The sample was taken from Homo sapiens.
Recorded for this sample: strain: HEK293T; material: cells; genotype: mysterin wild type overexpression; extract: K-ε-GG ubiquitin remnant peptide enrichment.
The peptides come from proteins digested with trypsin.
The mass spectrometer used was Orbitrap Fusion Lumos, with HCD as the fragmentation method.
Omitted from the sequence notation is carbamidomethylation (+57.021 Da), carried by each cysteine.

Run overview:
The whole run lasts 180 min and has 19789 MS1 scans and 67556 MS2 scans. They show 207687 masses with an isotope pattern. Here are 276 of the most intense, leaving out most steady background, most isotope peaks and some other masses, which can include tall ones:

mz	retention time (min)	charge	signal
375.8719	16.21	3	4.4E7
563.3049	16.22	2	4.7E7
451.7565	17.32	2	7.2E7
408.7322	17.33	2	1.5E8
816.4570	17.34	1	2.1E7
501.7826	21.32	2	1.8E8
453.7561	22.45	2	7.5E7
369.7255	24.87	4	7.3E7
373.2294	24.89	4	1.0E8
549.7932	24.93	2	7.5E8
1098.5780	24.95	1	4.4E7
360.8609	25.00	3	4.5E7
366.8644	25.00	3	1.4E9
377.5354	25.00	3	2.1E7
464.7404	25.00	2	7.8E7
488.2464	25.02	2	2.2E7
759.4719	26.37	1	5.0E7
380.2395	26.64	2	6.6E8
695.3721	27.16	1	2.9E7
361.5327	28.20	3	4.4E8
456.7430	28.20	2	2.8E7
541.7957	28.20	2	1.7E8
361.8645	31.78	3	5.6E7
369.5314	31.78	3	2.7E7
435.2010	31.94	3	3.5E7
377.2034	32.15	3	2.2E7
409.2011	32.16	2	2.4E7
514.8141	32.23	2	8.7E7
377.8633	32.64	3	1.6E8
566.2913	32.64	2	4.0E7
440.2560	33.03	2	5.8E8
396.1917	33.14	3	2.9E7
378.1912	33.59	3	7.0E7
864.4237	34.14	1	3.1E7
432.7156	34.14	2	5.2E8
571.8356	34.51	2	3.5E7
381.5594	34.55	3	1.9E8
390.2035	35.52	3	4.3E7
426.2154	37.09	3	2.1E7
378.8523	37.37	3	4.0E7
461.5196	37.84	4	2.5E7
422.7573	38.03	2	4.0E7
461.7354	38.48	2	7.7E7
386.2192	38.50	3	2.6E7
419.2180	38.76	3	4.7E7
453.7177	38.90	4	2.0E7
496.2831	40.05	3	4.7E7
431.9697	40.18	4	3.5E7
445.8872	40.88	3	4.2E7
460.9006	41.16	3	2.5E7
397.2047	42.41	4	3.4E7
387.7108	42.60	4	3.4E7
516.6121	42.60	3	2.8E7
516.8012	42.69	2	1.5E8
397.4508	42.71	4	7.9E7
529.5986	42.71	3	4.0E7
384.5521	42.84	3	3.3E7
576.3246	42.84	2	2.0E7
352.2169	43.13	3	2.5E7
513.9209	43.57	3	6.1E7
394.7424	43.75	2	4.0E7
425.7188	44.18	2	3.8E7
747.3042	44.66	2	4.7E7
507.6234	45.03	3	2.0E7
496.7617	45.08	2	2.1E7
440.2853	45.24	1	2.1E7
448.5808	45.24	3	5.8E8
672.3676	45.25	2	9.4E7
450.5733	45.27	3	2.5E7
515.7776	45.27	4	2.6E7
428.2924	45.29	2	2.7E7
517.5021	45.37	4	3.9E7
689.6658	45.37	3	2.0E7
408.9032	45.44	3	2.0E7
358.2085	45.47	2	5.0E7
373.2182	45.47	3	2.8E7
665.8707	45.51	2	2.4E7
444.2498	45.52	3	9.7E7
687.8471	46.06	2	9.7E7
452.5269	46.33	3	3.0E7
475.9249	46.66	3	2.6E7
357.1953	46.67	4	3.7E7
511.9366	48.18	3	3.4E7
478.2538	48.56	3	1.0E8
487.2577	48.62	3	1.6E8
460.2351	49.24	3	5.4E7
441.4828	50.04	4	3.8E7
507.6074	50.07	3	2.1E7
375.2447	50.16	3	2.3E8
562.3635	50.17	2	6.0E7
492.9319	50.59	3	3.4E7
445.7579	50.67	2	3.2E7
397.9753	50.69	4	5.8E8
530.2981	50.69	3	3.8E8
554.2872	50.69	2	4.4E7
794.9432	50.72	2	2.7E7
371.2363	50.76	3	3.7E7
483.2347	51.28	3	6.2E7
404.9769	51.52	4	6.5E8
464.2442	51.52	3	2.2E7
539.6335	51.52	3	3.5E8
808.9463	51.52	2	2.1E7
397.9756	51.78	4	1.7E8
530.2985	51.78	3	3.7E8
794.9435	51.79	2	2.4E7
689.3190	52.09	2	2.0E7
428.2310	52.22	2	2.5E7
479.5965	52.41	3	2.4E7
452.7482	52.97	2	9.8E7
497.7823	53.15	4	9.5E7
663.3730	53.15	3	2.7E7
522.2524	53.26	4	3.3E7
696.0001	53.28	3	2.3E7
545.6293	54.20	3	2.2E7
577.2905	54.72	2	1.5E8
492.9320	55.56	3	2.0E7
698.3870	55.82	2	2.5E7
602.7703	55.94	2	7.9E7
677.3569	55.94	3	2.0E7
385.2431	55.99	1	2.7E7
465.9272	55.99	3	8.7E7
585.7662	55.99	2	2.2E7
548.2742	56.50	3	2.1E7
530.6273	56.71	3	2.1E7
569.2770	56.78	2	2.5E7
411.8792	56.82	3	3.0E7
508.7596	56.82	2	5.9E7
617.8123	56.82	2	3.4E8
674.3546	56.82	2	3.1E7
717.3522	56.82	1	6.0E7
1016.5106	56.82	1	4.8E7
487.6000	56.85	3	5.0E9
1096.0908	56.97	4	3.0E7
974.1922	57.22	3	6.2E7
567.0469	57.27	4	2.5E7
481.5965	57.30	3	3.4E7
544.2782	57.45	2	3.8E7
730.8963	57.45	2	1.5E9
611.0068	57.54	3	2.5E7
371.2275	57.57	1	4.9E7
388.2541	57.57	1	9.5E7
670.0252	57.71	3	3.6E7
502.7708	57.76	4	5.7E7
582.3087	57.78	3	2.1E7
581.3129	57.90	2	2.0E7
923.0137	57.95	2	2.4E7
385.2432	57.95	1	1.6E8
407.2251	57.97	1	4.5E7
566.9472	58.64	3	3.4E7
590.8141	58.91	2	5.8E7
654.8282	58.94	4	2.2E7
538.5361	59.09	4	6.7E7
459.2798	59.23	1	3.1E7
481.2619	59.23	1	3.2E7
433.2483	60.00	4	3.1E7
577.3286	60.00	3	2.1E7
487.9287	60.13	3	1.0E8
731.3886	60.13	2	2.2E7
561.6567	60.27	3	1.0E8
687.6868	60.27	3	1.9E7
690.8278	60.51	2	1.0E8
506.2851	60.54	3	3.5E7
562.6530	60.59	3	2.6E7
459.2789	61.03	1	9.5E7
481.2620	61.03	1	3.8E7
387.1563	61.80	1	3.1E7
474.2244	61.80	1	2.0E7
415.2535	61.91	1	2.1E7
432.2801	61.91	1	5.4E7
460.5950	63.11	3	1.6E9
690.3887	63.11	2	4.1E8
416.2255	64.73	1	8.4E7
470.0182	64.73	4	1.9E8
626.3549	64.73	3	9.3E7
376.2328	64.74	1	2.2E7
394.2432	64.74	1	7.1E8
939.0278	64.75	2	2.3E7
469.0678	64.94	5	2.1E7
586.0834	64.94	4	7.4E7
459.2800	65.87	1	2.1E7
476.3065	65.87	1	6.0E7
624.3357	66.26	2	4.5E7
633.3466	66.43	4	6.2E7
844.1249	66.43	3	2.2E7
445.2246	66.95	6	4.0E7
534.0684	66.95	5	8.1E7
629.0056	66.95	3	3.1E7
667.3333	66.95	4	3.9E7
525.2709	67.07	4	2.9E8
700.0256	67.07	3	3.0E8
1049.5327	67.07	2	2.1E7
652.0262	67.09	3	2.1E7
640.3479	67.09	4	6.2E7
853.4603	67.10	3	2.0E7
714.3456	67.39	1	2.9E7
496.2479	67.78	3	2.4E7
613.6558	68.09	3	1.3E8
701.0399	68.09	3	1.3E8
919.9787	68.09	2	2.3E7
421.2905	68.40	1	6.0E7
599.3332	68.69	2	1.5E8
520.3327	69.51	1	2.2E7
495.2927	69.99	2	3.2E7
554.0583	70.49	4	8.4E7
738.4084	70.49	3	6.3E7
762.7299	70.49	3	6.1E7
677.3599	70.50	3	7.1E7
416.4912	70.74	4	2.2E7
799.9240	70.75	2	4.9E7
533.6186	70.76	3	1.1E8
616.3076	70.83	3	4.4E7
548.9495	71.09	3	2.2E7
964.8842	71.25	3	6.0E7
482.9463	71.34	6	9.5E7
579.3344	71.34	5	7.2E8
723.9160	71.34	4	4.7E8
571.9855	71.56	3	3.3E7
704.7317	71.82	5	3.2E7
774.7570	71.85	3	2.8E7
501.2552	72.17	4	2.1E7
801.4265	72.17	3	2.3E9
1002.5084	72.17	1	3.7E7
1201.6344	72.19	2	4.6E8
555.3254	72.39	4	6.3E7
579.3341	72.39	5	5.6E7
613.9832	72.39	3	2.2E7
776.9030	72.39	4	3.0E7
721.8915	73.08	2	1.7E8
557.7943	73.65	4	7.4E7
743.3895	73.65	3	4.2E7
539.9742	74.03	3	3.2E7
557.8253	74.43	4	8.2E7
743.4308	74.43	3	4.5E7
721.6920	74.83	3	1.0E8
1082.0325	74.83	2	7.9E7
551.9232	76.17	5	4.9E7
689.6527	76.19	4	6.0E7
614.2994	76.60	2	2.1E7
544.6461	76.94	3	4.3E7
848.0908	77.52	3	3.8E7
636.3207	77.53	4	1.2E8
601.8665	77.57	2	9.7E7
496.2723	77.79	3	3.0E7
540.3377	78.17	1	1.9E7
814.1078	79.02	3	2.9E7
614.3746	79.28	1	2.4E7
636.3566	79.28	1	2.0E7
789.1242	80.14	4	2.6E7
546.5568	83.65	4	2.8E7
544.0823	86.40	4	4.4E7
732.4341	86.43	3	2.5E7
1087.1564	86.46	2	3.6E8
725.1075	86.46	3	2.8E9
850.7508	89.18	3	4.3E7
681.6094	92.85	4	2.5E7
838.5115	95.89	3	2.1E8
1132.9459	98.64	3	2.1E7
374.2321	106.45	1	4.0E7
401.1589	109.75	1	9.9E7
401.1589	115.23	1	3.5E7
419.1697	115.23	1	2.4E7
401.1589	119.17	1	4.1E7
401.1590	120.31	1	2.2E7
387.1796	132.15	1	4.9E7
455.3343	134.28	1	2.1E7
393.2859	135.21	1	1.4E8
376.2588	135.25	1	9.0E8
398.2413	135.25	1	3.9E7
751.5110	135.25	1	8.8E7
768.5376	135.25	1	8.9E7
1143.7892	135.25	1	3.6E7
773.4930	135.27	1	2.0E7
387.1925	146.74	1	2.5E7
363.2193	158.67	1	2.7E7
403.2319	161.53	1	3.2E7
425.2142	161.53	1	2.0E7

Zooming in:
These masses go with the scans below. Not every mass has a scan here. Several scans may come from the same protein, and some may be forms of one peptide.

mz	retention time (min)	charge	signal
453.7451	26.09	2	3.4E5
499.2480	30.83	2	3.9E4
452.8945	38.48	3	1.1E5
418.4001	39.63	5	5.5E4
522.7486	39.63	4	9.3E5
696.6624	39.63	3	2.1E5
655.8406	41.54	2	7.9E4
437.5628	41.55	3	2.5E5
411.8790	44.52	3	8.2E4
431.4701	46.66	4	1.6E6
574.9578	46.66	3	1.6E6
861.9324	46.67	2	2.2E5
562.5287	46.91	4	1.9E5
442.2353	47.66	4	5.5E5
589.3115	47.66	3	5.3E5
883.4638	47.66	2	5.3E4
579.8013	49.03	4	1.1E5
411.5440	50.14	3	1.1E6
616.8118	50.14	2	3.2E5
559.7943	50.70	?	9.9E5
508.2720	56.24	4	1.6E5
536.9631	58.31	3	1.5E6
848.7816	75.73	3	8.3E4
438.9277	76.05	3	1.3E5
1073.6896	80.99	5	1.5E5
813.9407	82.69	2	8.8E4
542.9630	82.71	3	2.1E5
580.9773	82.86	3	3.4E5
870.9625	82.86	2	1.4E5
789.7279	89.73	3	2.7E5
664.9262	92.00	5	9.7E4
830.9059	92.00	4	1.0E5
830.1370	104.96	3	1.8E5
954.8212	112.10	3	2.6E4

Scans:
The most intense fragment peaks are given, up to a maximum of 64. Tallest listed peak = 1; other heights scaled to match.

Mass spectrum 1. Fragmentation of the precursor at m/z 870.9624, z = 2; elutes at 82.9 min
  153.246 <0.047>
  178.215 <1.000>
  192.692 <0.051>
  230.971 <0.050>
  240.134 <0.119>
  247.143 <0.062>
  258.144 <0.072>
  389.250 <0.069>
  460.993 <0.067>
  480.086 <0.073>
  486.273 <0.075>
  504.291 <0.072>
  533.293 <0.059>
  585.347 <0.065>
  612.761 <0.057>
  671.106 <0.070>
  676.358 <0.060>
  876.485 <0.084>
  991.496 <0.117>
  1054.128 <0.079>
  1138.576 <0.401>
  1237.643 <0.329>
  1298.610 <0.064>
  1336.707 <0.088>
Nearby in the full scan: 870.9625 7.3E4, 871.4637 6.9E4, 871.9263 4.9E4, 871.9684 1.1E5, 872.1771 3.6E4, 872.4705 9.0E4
Ion assignments:
mz,ion
389.250,y2
676.358,y5
876.485,y7
991.496,y8
1138.576,y9
1237.643,y10
1336.707,y11
258.144,b3
504.291,b5
240.134,b3-H2O
486.273,b5-H2O
585.347,b6-H2O
247.143,int. FV
Top candidate: GSIFVVFDSIESAK[GG]K, confident, 98%
From: Lupus La protein (SSB, P05455)

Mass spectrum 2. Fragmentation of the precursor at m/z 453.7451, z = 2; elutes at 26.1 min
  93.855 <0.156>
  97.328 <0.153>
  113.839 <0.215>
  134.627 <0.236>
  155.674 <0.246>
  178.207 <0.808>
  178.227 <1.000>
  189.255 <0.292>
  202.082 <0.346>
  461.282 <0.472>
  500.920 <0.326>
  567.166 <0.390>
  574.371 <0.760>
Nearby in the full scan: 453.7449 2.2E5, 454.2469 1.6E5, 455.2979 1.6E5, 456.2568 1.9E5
Ion assignments:
mz,ion
461.282,y4
574.371,y5
202.082,b3
Top candidate: GGSMLGTKR, fairly confident, 90%
From: ATP-dependent 6-phosphofructokinase, liver type (PFKL, P17858)

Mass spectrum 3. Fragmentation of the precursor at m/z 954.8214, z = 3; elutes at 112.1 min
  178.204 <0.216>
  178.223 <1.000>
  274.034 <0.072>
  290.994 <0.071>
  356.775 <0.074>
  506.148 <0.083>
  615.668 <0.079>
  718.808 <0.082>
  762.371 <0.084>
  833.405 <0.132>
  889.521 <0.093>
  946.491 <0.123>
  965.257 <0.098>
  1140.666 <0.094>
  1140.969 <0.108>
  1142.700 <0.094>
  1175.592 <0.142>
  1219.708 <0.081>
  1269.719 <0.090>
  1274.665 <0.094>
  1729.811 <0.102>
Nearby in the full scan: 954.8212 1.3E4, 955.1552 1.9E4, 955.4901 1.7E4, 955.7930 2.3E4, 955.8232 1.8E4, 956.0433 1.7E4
Ion assignments:
mz,ion
762.371,y6
833.405,y7
946.491,y8
1175.592,y10
1274.665,y11
Top candidate: LTPQMFQQLMK[GG]QVTQLAIDTEER, tentative, 60%
From: Eukaryotic translation initiation factor 4 gamma 1 (EIF4G1, Q04637), if the peptide is right

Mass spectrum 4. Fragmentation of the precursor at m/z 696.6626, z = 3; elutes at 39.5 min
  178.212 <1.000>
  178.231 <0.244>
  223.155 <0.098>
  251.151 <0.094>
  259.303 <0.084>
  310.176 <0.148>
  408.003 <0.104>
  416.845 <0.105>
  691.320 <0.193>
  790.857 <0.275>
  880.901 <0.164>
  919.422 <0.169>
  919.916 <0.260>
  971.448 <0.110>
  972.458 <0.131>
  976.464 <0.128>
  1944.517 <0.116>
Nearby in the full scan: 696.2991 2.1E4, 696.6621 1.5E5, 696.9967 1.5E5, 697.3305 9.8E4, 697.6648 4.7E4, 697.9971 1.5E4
Ion assignments:
mz,ion
310.176,y2
971.448,y8
919.422,y14²⁺
251.151,b2
790.857,b12²⁺
880.901,b14-H2O²⁺
223.155,a2
919.916,y14²⁺+i
972.458,y8+i
Top candidate: HLNK[GG]MQNHGYENPTYK, fairly confident, 90%
From: Amyloid beta precursor like protein 2 (APLP2, Q06481)

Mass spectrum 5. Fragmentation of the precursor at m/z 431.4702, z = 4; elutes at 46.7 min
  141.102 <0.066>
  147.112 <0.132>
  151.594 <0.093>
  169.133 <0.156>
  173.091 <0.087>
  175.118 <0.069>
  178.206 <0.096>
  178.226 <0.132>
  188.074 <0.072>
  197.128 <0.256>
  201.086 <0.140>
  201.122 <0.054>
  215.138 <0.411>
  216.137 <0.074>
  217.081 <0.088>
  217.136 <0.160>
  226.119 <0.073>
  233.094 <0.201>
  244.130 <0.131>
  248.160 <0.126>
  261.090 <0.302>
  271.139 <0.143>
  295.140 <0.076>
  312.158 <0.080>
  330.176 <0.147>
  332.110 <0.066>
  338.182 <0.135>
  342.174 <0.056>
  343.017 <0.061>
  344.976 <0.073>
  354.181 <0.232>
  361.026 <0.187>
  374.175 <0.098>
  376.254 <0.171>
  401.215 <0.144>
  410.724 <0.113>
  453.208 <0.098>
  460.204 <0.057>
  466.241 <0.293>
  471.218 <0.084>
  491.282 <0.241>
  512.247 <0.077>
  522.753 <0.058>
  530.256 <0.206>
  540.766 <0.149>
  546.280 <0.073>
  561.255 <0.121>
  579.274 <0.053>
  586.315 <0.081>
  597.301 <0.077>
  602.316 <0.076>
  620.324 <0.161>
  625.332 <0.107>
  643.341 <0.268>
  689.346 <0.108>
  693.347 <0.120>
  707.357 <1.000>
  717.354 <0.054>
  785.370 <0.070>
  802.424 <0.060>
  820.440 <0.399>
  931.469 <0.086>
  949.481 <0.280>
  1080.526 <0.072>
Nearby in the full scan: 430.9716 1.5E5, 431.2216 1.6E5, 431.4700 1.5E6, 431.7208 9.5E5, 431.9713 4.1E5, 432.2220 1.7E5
Ion assignments:
mz,ion
147.112,y1
248.160,y2
376.254,y3
491.282,y4
620.324,y5
707.357,y6
354.181,y6²⁺
820.440,y7
410.724,y7²⁺
949.481,y8
1080.526,y9
540.766,y9²⁺
597.301,y10²⁺
330.176,b2
401.215,b3
530.256,b4
643.341,b5
602.316,y5-H2O
689.346,y6-H2O
802.424,y7-H2O
931.469,y8-H2O
466.241,y8-H2O²⁺
512.247,b4-H2O
625.332,b5-H2O
173.091,int. AE-CO
201.086,int. AE
201.122,int. IS
217.081,int. SE
233.094,int. ME-CO
244.130,int. DK
261.090,int. ME
332.110,int. SED
374.175,int. ELM
460.204,int. SEDK
Top candidate: SK[GG]AELMEISEDKTK, confident, 99%
From: Lupus La protein (SSB, P05455)

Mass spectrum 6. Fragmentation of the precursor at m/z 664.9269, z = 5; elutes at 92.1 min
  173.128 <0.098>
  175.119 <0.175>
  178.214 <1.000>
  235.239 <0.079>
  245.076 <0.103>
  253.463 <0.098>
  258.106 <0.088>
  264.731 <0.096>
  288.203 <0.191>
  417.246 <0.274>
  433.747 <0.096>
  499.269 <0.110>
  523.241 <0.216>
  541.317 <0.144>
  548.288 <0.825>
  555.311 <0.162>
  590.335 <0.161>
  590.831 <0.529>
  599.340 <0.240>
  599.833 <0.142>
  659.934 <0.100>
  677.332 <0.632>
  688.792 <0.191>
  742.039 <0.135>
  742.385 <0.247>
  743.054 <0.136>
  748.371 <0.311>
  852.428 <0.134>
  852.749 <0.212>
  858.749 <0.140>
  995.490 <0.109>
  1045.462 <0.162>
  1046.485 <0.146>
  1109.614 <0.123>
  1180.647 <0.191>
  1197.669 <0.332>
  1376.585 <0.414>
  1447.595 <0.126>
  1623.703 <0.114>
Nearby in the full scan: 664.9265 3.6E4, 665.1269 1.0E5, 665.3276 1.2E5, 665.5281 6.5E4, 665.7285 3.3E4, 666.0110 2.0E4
Ion assignments:
mz,ion
175.119,y1
288.203,y2
417.246,y3
548.288,y4
677.332,y5
748.371,y6
258.106,b2
433.747,b6²⁺
1197.669,b9
599.340,b9²⁺
1109.614,b8-NH3
555.311,b8-NH3²⁺
1180.647,b9-NH3
590.335,b9-H2O²⁺
590.831,b9-NH3²⁺
245.076,int. DE
Top candidate: QEK[GG]RPLFLAPDFDRWLDESDAEMELR, fairly confident, 90%
From: Very-long-chain (3R)-3-hydroxyacyl-CoA dehydratase 3 (HACD3, Q9P035)

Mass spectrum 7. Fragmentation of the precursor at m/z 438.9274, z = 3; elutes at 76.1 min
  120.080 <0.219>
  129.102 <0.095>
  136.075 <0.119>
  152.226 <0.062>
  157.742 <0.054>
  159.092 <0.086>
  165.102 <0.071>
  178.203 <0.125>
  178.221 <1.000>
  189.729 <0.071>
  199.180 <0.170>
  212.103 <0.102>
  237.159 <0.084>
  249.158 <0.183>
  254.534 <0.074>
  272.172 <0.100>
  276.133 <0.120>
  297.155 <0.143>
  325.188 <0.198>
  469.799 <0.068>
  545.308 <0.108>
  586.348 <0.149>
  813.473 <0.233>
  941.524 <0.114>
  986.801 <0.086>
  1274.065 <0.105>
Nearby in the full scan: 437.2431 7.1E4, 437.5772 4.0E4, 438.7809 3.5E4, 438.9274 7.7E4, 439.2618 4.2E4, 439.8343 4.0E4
Ion assignments:
mz,ion
272.172,y2
586.348,y4
813.473,y6
941.524,y7
199.180,a2
120.080,immonium F
159.092,immonium W
Top candidate: LLFQNLWKPR, fairly confident, 90%
From: Eukaryotic translation initiation factor 4E type 2 (EIF4E2, O60573)

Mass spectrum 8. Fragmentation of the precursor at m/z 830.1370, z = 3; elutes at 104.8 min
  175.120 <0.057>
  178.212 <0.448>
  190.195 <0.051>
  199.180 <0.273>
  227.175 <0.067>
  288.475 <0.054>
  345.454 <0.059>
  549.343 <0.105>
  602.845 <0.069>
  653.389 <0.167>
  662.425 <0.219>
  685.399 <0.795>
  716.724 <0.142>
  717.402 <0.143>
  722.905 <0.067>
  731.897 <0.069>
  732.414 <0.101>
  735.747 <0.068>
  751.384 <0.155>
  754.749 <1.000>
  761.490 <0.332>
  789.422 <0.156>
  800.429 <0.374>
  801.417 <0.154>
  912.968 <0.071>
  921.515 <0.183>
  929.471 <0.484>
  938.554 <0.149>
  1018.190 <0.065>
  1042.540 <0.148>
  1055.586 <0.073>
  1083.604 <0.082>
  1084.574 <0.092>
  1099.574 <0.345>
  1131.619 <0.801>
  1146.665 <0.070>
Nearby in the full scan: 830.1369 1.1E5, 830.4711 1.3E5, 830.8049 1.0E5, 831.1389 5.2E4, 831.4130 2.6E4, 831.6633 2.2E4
Ion assignments:
mz,ion
175.120,y1
685.399,y6
800.429,y7
929.471,y8
1099.574,y10
751.384,y12²⁺
1131.619,y19²⁺
754.749,y19³⁺
227.175,b2
912.968,y15-NH3²⁺
199.180,a2
549.343,int. PPLLQ
662.425,int. PPLLQI
Top candidate: LLPPLLQIVCK[GG]GLEDPSQVVR, fairly confident, 90%
From: Importin-4 (IPO4, Q8TEX9)

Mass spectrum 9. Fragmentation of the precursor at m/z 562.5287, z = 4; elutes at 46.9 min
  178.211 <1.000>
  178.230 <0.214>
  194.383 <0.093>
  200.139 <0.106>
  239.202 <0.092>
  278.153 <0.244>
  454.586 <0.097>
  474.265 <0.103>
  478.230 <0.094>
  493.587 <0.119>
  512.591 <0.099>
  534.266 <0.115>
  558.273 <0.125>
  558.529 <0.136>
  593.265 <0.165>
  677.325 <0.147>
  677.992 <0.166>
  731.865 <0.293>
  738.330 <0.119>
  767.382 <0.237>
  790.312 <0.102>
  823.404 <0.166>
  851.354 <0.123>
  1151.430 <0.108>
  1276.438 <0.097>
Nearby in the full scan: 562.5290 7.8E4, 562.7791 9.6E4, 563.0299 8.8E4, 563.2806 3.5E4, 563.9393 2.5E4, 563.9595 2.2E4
Ion assignments:
mz,ion
278.153,y2
478.230,y4
593.265,y5
851.354,y7
731.865,y11²⁺
767.382,y12²⁺
200.139,b2
823.404,y13-NH3²⁺
558.273,precursor-NH3⁴⁺
558.529,precursor-NH3⁴⁺+i
Top candidate: AKQEQEAK[GG]QKLEEDAEMK, leaning, 65%; AKQEQEAKQK[GG]LEEDAEMK, doubtful, 25%
Same sequence; the site is what is uncertain.
From: Lupus La protein (SSB, P05455)

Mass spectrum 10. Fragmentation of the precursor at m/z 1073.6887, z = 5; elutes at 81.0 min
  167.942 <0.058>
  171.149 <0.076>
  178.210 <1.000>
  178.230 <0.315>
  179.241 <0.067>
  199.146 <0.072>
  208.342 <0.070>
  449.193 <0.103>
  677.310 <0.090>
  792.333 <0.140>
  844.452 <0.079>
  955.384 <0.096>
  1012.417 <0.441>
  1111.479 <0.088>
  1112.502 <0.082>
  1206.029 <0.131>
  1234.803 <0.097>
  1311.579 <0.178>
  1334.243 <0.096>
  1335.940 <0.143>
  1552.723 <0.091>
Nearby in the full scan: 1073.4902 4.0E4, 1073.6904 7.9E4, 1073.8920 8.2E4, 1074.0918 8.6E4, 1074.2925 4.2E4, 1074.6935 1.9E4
Ion assignments: none made
Top candidate: no confident match

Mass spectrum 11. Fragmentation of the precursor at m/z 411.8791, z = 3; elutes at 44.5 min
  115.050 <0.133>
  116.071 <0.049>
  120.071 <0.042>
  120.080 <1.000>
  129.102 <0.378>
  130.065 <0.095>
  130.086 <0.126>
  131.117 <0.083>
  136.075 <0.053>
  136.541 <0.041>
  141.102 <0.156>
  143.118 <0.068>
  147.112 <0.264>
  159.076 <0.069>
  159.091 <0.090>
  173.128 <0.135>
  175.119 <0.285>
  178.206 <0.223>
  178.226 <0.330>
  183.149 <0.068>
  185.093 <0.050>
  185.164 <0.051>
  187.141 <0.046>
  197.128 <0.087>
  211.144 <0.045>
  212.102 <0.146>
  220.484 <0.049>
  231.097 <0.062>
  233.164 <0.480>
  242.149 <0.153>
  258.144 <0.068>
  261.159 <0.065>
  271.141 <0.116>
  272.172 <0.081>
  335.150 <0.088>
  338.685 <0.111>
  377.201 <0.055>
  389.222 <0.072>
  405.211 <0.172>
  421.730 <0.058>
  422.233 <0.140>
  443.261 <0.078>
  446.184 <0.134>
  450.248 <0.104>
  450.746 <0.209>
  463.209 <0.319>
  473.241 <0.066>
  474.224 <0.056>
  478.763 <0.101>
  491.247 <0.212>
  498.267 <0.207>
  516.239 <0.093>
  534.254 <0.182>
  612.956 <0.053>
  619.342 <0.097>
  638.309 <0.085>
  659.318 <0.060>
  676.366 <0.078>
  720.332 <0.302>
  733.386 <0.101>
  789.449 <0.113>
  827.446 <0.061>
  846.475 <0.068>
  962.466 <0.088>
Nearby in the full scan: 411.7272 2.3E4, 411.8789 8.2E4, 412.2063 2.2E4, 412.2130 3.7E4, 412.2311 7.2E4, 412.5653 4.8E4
Ion assignments:
mz,ion
175.119,y1
405.211,y3
534.254,y4
720.332,y5
962.466,y6
159.076,b2
516.239,y4-H2O
159.091,immonium W
Top candidate: ASLK[GG]WETER, fairly confident, 90%
From: Vacuolar-sorting protein SNF8 (SNF8, Q96H20)

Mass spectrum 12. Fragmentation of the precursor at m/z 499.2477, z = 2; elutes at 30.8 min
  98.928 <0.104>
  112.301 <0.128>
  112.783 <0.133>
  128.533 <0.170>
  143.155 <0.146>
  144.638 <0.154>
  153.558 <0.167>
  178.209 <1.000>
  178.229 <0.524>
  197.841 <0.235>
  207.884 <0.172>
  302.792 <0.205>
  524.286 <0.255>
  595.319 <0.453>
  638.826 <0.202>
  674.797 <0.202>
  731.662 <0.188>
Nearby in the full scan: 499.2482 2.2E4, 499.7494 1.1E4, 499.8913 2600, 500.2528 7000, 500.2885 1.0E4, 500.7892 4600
Ion assignments:
mz,ion
524.286,y4
595.319,y5
Top candidate: CK[GG]AFTTR, fairly confident, 90%
From: ATP-dependent 6-phosphofructokinase, liver type (PFKL, P17858)

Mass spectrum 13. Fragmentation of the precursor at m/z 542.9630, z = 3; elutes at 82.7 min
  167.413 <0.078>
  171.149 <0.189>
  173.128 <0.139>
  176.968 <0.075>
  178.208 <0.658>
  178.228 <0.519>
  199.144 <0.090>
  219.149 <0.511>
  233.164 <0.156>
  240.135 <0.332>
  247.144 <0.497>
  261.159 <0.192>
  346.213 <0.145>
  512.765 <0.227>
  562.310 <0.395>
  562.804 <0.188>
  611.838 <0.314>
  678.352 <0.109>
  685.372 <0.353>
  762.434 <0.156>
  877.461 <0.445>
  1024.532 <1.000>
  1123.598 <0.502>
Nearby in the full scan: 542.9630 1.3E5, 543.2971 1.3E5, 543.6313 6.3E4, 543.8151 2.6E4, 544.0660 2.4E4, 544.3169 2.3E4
Compared with scan 1, the neutral mass is about 114.04 Da lighter. Moved by the same mass: scan 1's y5 to 562.310, y7 to 762.434, y8 to 877.461, y9 to 1024.532, y10 to 1123.598.
Ion assignments:
mz,ion
562.310,y5
762.434,y7
877.461,y8
1024.532,y9
512.765,y9²⁺
1123.598,y10
611.838,y11²⁺
685.372,y12²⁺
240.135,b3-H2O
171.149,int. VV-CO
199.144,int. VV
219.149,int. FV-CO
233.164,int. IF-CO
247.144,int. FV
261.159,int. IF
346.213,int. FVV
Top candidate: GSIFVVFDSIESAKK, confident, 99%
From: Lupus La protein (SSB, P05455)

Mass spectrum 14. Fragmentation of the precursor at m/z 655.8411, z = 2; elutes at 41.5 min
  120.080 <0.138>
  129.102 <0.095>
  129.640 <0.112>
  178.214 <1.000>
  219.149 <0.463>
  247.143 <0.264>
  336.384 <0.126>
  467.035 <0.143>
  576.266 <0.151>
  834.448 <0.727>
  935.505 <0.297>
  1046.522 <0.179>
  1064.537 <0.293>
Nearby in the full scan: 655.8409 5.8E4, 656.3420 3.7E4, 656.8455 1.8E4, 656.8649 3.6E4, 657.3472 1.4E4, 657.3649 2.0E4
Ion assignments:
mz,ion
834.448,y6
935.505,y7
1064.537,y8
247.143,b2
129.102,y1-H2O
1046.522,y8-H2O
219.149,a2
120.080,immonium F
Top candidate: FVETPGQK[GG]YK, fairly confident, 90%
From: Lupus La protein (SSB, P05455)

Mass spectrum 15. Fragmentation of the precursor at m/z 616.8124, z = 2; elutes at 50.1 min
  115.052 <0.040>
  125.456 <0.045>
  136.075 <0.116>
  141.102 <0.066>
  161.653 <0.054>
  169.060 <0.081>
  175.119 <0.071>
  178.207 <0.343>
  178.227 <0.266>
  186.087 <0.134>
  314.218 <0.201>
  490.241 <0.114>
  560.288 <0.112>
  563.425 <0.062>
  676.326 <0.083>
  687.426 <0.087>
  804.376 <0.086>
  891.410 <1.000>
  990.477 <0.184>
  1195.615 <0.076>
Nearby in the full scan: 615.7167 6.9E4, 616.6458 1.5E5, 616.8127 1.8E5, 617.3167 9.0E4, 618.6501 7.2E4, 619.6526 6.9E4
Ion assignments:
mz,ion
175.119,y1
490.241,y3
676.326,y4
804.376,y5
891.410,y6
990.477,y7
314.218,a2
Top candidate: K[GG]VSQWWER, confident, 99%
From: Very-long-chain (3R)-3-hydroxyacyl-CoA dehydratase 3 (HACD3, Q9P035)

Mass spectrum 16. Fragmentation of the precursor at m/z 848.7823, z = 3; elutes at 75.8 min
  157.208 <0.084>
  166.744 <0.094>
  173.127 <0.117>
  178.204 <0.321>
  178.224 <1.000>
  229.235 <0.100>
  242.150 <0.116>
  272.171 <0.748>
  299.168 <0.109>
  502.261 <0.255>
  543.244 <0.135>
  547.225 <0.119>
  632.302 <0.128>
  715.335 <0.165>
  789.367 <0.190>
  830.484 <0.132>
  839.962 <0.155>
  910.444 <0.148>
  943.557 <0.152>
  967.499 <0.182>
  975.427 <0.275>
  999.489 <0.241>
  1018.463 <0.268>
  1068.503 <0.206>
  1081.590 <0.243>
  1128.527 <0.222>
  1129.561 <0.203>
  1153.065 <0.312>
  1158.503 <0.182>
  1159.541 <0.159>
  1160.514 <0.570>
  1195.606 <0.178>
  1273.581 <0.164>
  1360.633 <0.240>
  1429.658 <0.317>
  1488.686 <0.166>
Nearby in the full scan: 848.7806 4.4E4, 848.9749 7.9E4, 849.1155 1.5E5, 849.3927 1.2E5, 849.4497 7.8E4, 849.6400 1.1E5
Ion assignments:
mz,ion
502.261,y4
975.427,y8
1160.514,y10
1273.581,y11
1360.633,y12
1488.686,y13
830.484,b6
943.557,b7
543.244,y9-H2O²⁺
299.168,int. IGQ
Top candidate: LTK[GG]YPLLLQSIGQNTEEPTER, fairly confident, 90%
From: Rho guanine nucleotide exchange factor 1 (ARHGEF1, Q92888)

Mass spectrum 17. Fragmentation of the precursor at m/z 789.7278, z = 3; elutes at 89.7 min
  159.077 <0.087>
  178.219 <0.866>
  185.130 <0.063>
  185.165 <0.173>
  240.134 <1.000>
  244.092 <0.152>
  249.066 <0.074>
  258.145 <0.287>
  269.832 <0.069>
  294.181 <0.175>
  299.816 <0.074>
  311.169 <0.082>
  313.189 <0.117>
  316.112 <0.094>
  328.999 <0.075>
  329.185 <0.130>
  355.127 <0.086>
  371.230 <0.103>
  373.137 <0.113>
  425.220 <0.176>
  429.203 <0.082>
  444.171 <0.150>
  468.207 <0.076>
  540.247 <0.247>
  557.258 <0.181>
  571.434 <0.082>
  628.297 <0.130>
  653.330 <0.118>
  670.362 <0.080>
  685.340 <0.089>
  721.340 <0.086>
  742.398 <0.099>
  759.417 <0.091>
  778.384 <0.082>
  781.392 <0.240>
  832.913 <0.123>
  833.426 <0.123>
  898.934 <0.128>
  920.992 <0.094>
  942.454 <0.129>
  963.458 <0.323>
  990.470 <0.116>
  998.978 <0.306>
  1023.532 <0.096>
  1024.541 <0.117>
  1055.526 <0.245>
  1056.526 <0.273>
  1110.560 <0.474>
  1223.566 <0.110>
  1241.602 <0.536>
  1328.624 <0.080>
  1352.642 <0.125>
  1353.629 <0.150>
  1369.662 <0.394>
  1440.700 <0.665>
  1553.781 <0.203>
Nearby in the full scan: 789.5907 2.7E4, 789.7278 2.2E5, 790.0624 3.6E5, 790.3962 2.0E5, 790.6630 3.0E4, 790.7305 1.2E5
Ion assignments:
mz,ion
294.181,y2
425.220,y3
540.247,y4
653.330,y5
781.392,y6
1023.532,y7
1110.560,y8
1241.602,y9
1369.662,y10
685.340,y10²⁺
1440.700,y11
1553.781,y12
898.934,y14²⁺
963.458,y15²⁺
998.978,y16²⁺
1055.526,y17²⁺
159.077,b2
258.145,b3
371.230,b4
1352.642,y10-NH3
832.913,y13-NH3²⁺
990.470,y16-NH3²⁺
240.134,b3-H2O
185.130,int. LA
244.092,int. DQ
313.189,int. QLA
316.112,int. AED
355.127,int. EDQ-H2O
373.137,int. EDQ
444.171,int. AEDQ
1024.541,y7+i
Top candidate: GTVLAEDQLAQMSK[GG]QLDMFK, confident, 99%
From: Vacuolar-sorting protein SNF8 (SNF8, Q96H20)

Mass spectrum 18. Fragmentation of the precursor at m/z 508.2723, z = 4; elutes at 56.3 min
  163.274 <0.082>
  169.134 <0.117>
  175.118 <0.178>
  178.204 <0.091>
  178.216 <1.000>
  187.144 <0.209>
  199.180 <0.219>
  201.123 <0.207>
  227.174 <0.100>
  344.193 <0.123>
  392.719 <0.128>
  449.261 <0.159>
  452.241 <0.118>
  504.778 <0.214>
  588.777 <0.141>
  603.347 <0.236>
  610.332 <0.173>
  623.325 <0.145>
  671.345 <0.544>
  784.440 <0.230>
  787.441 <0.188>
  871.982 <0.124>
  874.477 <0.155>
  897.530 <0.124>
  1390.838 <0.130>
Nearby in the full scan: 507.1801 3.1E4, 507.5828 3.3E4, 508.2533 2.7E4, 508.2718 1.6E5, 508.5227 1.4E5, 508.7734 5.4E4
Ion assignments:
mz,ion
671.345,y7
784.440,y8
392.719,y8²⁺
897.530,y9
449.261,y9²⁺
623.325,y12²⁺
504.778,y10-NH3²⁺
Top candidate: EALTK[GG]QGYQLIGSHSGVK, tentative, 60%
From: S-adenosyl-L-methionine-dependent tRNA 4-demethylwyosine synthase TYW1 (TYW1, Q9NV66), if the peptide is right

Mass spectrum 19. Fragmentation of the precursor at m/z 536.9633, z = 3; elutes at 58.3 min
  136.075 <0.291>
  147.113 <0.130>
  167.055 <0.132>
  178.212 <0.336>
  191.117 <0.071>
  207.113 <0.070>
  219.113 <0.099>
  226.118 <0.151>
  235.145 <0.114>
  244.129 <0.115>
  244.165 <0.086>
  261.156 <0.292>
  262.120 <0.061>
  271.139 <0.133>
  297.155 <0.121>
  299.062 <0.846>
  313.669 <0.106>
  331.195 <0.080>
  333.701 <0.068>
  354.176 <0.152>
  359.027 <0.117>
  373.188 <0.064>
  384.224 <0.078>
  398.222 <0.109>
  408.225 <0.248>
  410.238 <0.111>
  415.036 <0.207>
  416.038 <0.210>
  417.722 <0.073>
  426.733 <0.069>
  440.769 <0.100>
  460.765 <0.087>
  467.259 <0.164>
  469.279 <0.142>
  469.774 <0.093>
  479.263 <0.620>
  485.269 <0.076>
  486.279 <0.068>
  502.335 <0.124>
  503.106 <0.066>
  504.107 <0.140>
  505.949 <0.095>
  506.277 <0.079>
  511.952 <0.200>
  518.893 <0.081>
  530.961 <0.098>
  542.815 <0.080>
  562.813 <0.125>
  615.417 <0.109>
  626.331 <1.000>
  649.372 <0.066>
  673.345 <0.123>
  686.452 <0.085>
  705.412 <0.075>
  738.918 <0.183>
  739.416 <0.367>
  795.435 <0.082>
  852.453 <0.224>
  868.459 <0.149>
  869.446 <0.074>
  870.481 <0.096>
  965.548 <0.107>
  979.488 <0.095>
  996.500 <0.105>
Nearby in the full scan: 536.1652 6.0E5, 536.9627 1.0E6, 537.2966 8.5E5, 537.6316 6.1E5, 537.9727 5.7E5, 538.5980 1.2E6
Ion assignments:
mz,ion
147.113,y1
261.156,y2
408.225,y3
479.263,y4
626.331,y5
313.669,y5²⁺
739.416,y6
868.459,y7
562.813,y9²⁺
485.269,b3
244.129,y2-NH3
979.488,y8-NH3
354.176,b2-H2O
467.259,b3-H2O
852.453,b6-H2O
426.733,b6-H2O²⁺
965.548,b7-H2O
530.961,precursor-H2O³⁺
191.117,int. FA-CO
219.113,int. FA
262.120,int. FN
Top candidate: EK[GG]LKQELFAFNK, confident, 99%
From: Lethal(2) giant larvae protein homolog 1 (LLGL1, Q15334)

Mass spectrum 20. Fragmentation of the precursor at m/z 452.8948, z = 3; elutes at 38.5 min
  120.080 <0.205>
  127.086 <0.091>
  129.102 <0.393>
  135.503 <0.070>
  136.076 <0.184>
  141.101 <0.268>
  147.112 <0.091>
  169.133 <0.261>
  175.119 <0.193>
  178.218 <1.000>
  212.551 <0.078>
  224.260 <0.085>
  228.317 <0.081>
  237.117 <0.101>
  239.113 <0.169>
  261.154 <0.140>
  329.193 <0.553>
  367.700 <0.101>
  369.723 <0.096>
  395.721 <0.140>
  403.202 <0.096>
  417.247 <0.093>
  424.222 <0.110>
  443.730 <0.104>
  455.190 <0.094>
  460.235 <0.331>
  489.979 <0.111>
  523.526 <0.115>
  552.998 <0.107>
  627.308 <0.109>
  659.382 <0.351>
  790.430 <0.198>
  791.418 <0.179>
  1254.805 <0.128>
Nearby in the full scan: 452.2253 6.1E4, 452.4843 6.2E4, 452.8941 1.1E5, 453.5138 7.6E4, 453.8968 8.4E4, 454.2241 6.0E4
Ion assignments:
mz,ion
175.119,y1
329.193,y3
460.235,y4
239.113,b2
455.190,b4
Top candidate: THTDSIK[GG]MPGR, confident, 99%
From: Eukaryotic translation initiation factor 4E type 2 (EIF4E2, O60573)

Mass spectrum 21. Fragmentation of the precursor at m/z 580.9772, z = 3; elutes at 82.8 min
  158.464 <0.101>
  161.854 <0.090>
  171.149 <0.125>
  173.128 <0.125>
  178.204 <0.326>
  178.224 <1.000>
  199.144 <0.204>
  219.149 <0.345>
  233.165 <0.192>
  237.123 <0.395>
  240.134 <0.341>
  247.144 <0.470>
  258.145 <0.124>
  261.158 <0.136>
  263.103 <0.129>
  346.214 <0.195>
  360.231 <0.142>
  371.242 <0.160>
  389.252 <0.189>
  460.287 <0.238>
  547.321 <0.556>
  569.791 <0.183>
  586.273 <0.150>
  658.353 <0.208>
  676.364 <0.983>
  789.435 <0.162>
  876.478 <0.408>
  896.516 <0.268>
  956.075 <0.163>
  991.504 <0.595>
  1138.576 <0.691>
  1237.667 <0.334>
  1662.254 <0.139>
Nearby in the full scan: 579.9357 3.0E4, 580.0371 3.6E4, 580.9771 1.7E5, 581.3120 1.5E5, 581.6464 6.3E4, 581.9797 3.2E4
Same neutral mass as scan 1, at another charge and at about the same time. Shared peaks include that scan's b3, y2, y5, y7, y8 and y9.
Ion assignments:
mz,ion
389.252,y2
460.287,y3
547.321,y4
676.364,y5
876.478,y7
991.504,y8
1138.576,y9
569.791,y9²⁺
258.145,b3
371.242,y2-H2O
658.353,y5-H2O
240.134,b3-H2O
171.149,int. VV-CO
199.144,int. VV
219.149,int. FV-CO
233.165,int. IF-CO
247.144,int. FV
261.158,int. IF
263.103,int. FD
346.214,int. FVV
360.231,int. IFV
Top candidate: GSIFVVFDSIESAK[GG]K, confident, 98%
From: Lupus La protein (SSB, P05455)

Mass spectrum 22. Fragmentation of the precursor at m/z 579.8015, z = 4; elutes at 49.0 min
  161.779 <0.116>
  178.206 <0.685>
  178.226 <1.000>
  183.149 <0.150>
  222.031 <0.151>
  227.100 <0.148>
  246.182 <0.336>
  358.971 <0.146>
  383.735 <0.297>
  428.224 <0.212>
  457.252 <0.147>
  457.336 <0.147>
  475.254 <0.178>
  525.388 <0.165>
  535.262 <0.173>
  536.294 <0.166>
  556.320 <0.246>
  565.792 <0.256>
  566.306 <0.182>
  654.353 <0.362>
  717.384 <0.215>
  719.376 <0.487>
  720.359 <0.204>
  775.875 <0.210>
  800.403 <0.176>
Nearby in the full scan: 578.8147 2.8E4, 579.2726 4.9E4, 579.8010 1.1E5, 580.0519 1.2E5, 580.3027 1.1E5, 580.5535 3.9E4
Ion assignments:
mz,ion
246.182,y2
475.254,y4
717.384,y5
775.875,y12²⁺
428.224,b4
556.320,b5
383.735,b7²⁺
654.353,b12²⁺
800.403,b14²⁺
Top candidate: RSPSKPLPEVTDEYK[GG]NDVK, fairly confident, 90%
From: Lupus La protein (SSB, P05455)

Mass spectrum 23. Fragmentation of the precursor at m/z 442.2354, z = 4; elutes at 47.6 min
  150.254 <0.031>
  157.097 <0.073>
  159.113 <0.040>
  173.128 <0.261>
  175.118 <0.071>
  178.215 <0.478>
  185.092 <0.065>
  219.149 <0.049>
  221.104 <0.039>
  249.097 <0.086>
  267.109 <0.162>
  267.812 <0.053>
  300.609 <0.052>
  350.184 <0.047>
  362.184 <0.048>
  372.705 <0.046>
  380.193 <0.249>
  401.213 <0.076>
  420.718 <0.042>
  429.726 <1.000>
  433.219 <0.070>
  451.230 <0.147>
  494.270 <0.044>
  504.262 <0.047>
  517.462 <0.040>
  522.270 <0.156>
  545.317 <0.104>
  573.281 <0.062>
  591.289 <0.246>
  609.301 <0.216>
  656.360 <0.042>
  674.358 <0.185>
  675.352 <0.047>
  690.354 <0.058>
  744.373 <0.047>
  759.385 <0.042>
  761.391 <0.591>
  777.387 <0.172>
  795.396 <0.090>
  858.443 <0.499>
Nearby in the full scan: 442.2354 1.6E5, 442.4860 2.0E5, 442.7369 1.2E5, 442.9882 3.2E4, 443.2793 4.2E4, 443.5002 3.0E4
Ion assignments:
mz,ion
175.118,y1
545.317,y3
674.358,y4
761.391,y5
858.443,y6
429.726,y6²⁺
267.109,b2
380.193,b3
451.230,b4
522.270,b5
609.301,b6
795.396,b8
420.718,y6-H2O²⁺
249.097,b2-H2O
362.184,b3-H2O
433.219,b4-H2O
504.262,b5-H2O
591.289,b6-H2O
690.354,b7-H2O
777.387,b8-H2O
494.270,b10-H2O²⁺
157.097,int. PS-CO
185.092,int. PS
Top candidate: EHIAASVSIPSEK[GG]QR, confident, 99%
From: Large proline-rich protein BAG6 (BAG6, P46379)

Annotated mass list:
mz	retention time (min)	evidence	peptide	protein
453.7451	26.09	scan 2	GGSMLGTKR	PFKL
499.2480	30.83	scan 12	CK[GG]AFTTR	PFKL
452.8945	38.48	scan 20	THTDSIK[GG]MPGR	EIF4E2
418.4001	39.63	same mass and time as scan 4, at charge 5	HLNK[GG]MQNHGYENPTYK	APLP2
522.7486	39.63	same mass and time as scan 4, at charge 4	HLNK[GG]MQNHGYENPTYK	APLP2
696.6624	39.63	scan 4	HLNK[GG]MQNHGYENPTYK	APLP2
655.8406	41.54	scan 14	FVETPGQK[GG]YK	SSB
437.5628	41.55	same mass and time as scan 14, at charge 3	FVETPGQK[GG]YK	SSB
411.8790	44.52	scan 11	ASLK[GG]WETER	SNF8
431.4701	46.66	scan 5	SK[GG]AELMEISEDKTK	SSB
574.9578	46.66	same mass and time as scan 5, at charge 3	SK[GG]AELMEISEDKTK	SSB
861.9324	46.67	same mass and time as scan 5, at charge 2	SK[GG]AELMEISEDKTK	SSB
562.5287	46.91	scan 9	AKQEQEAK[GG]QKLEEDAEMK (site uncertain)	SSB
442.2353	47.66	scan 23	EHIAASVSIPSEK[GG]QR	BAG6
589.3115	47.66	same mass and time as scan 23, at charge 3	EHIAASVSIPSEK[GG]QR	BAG6
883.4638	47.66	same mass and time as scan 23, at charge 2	EHIAASVSIPSEK[GG]QR	BAG6
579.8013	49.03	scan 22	RSPSKPLPEVTDEYK[GG]NDVK	SSB
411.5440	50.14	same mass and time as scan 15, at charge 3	K[GG]VSQWWER	HACD3
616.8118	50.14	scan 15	K[GG]VSQWWER	HACD3
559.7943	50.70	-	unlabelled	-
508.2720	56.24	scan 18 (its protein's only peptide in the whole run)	EALTK[GG]QGYQLIGSHSGVK (uncertain)	TYW1, if the peptide is right (rests on one peptide)
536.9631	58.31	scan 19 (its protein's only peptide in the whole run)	EK[GG]LKQELFAFNK	LLGL1 (rests on one peptide)
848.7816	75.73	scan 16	LTK[GG]YPLLLQSIGQNTEEPTER	ARHGEF1
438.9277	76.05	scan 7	LLFQNLWKPR	EIF4E2
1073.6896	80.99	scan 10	unlabelled	-
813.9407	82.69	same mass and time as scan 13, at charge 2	GSIFVVFDSIESAKK	SSB
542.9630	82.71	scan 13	GSIFVVFDSIESAKK	SSB
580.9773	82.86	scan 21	GSIFVVFDSIESAK[GG]K	SSB
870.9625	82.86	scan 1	GSIFVVFDSIESAK[GG]K	SSB
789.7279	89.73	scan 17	GTVLAEDQLAQMSK[GG]QLDMFK	SNF8
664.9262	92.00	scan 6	QEK[GG]RPLFLAPDFDRWLDESDAEMELR	HACD3
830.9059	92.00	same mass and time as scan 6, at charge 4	QEK[GG]RPLFLAPDFDRWLDESDAEMELR	HACD3
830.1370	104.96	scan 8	LLPPLLQIVCK[GG]GLEDPSQVVR	IPO4
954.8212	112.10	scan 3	LTPQMFQQLMK[GG]QVTQLAIDTEER (uncertain)	EIF4G1, if the peptide is right

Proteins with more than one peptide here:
- Scans 1, 5, 9, 13, 14, 21 and 22: 5 peptides of Lupus La protein (SSB, P05455). These scans cover residues 75-88, 91-109, 152-176 and 207-224 of its 408 residues.
- Scans 2 and 12: 2 peptides of ATP-dependent 6-phosphofructokinase, liver type (PFKL, P17858). These scans cover residues 89-95 and 462-470 of its 780 residues.
- Scans 6 and 15: 2 peptides of Very-long-chain (3R)-3-hydroxyacyl-CoA dehydratase 3 (HACD3, Q9P035). These scans cover residues 85-92 and 96-121 of its 362 residues.
- Scans 7 and 20: 2 peptides of Eukaryotic translation initiation factor 4E type 2 (EIF4E2, O60573). These scans cover residues 216-226 and 232-241 of its 245 residues.
- Scans 11 and 17: 2 peptides of Vacuolar-sorting protein SNF8 (SNF8, Q96H20). These scans cover residues 25-44 and 200-208 of its 258 residues.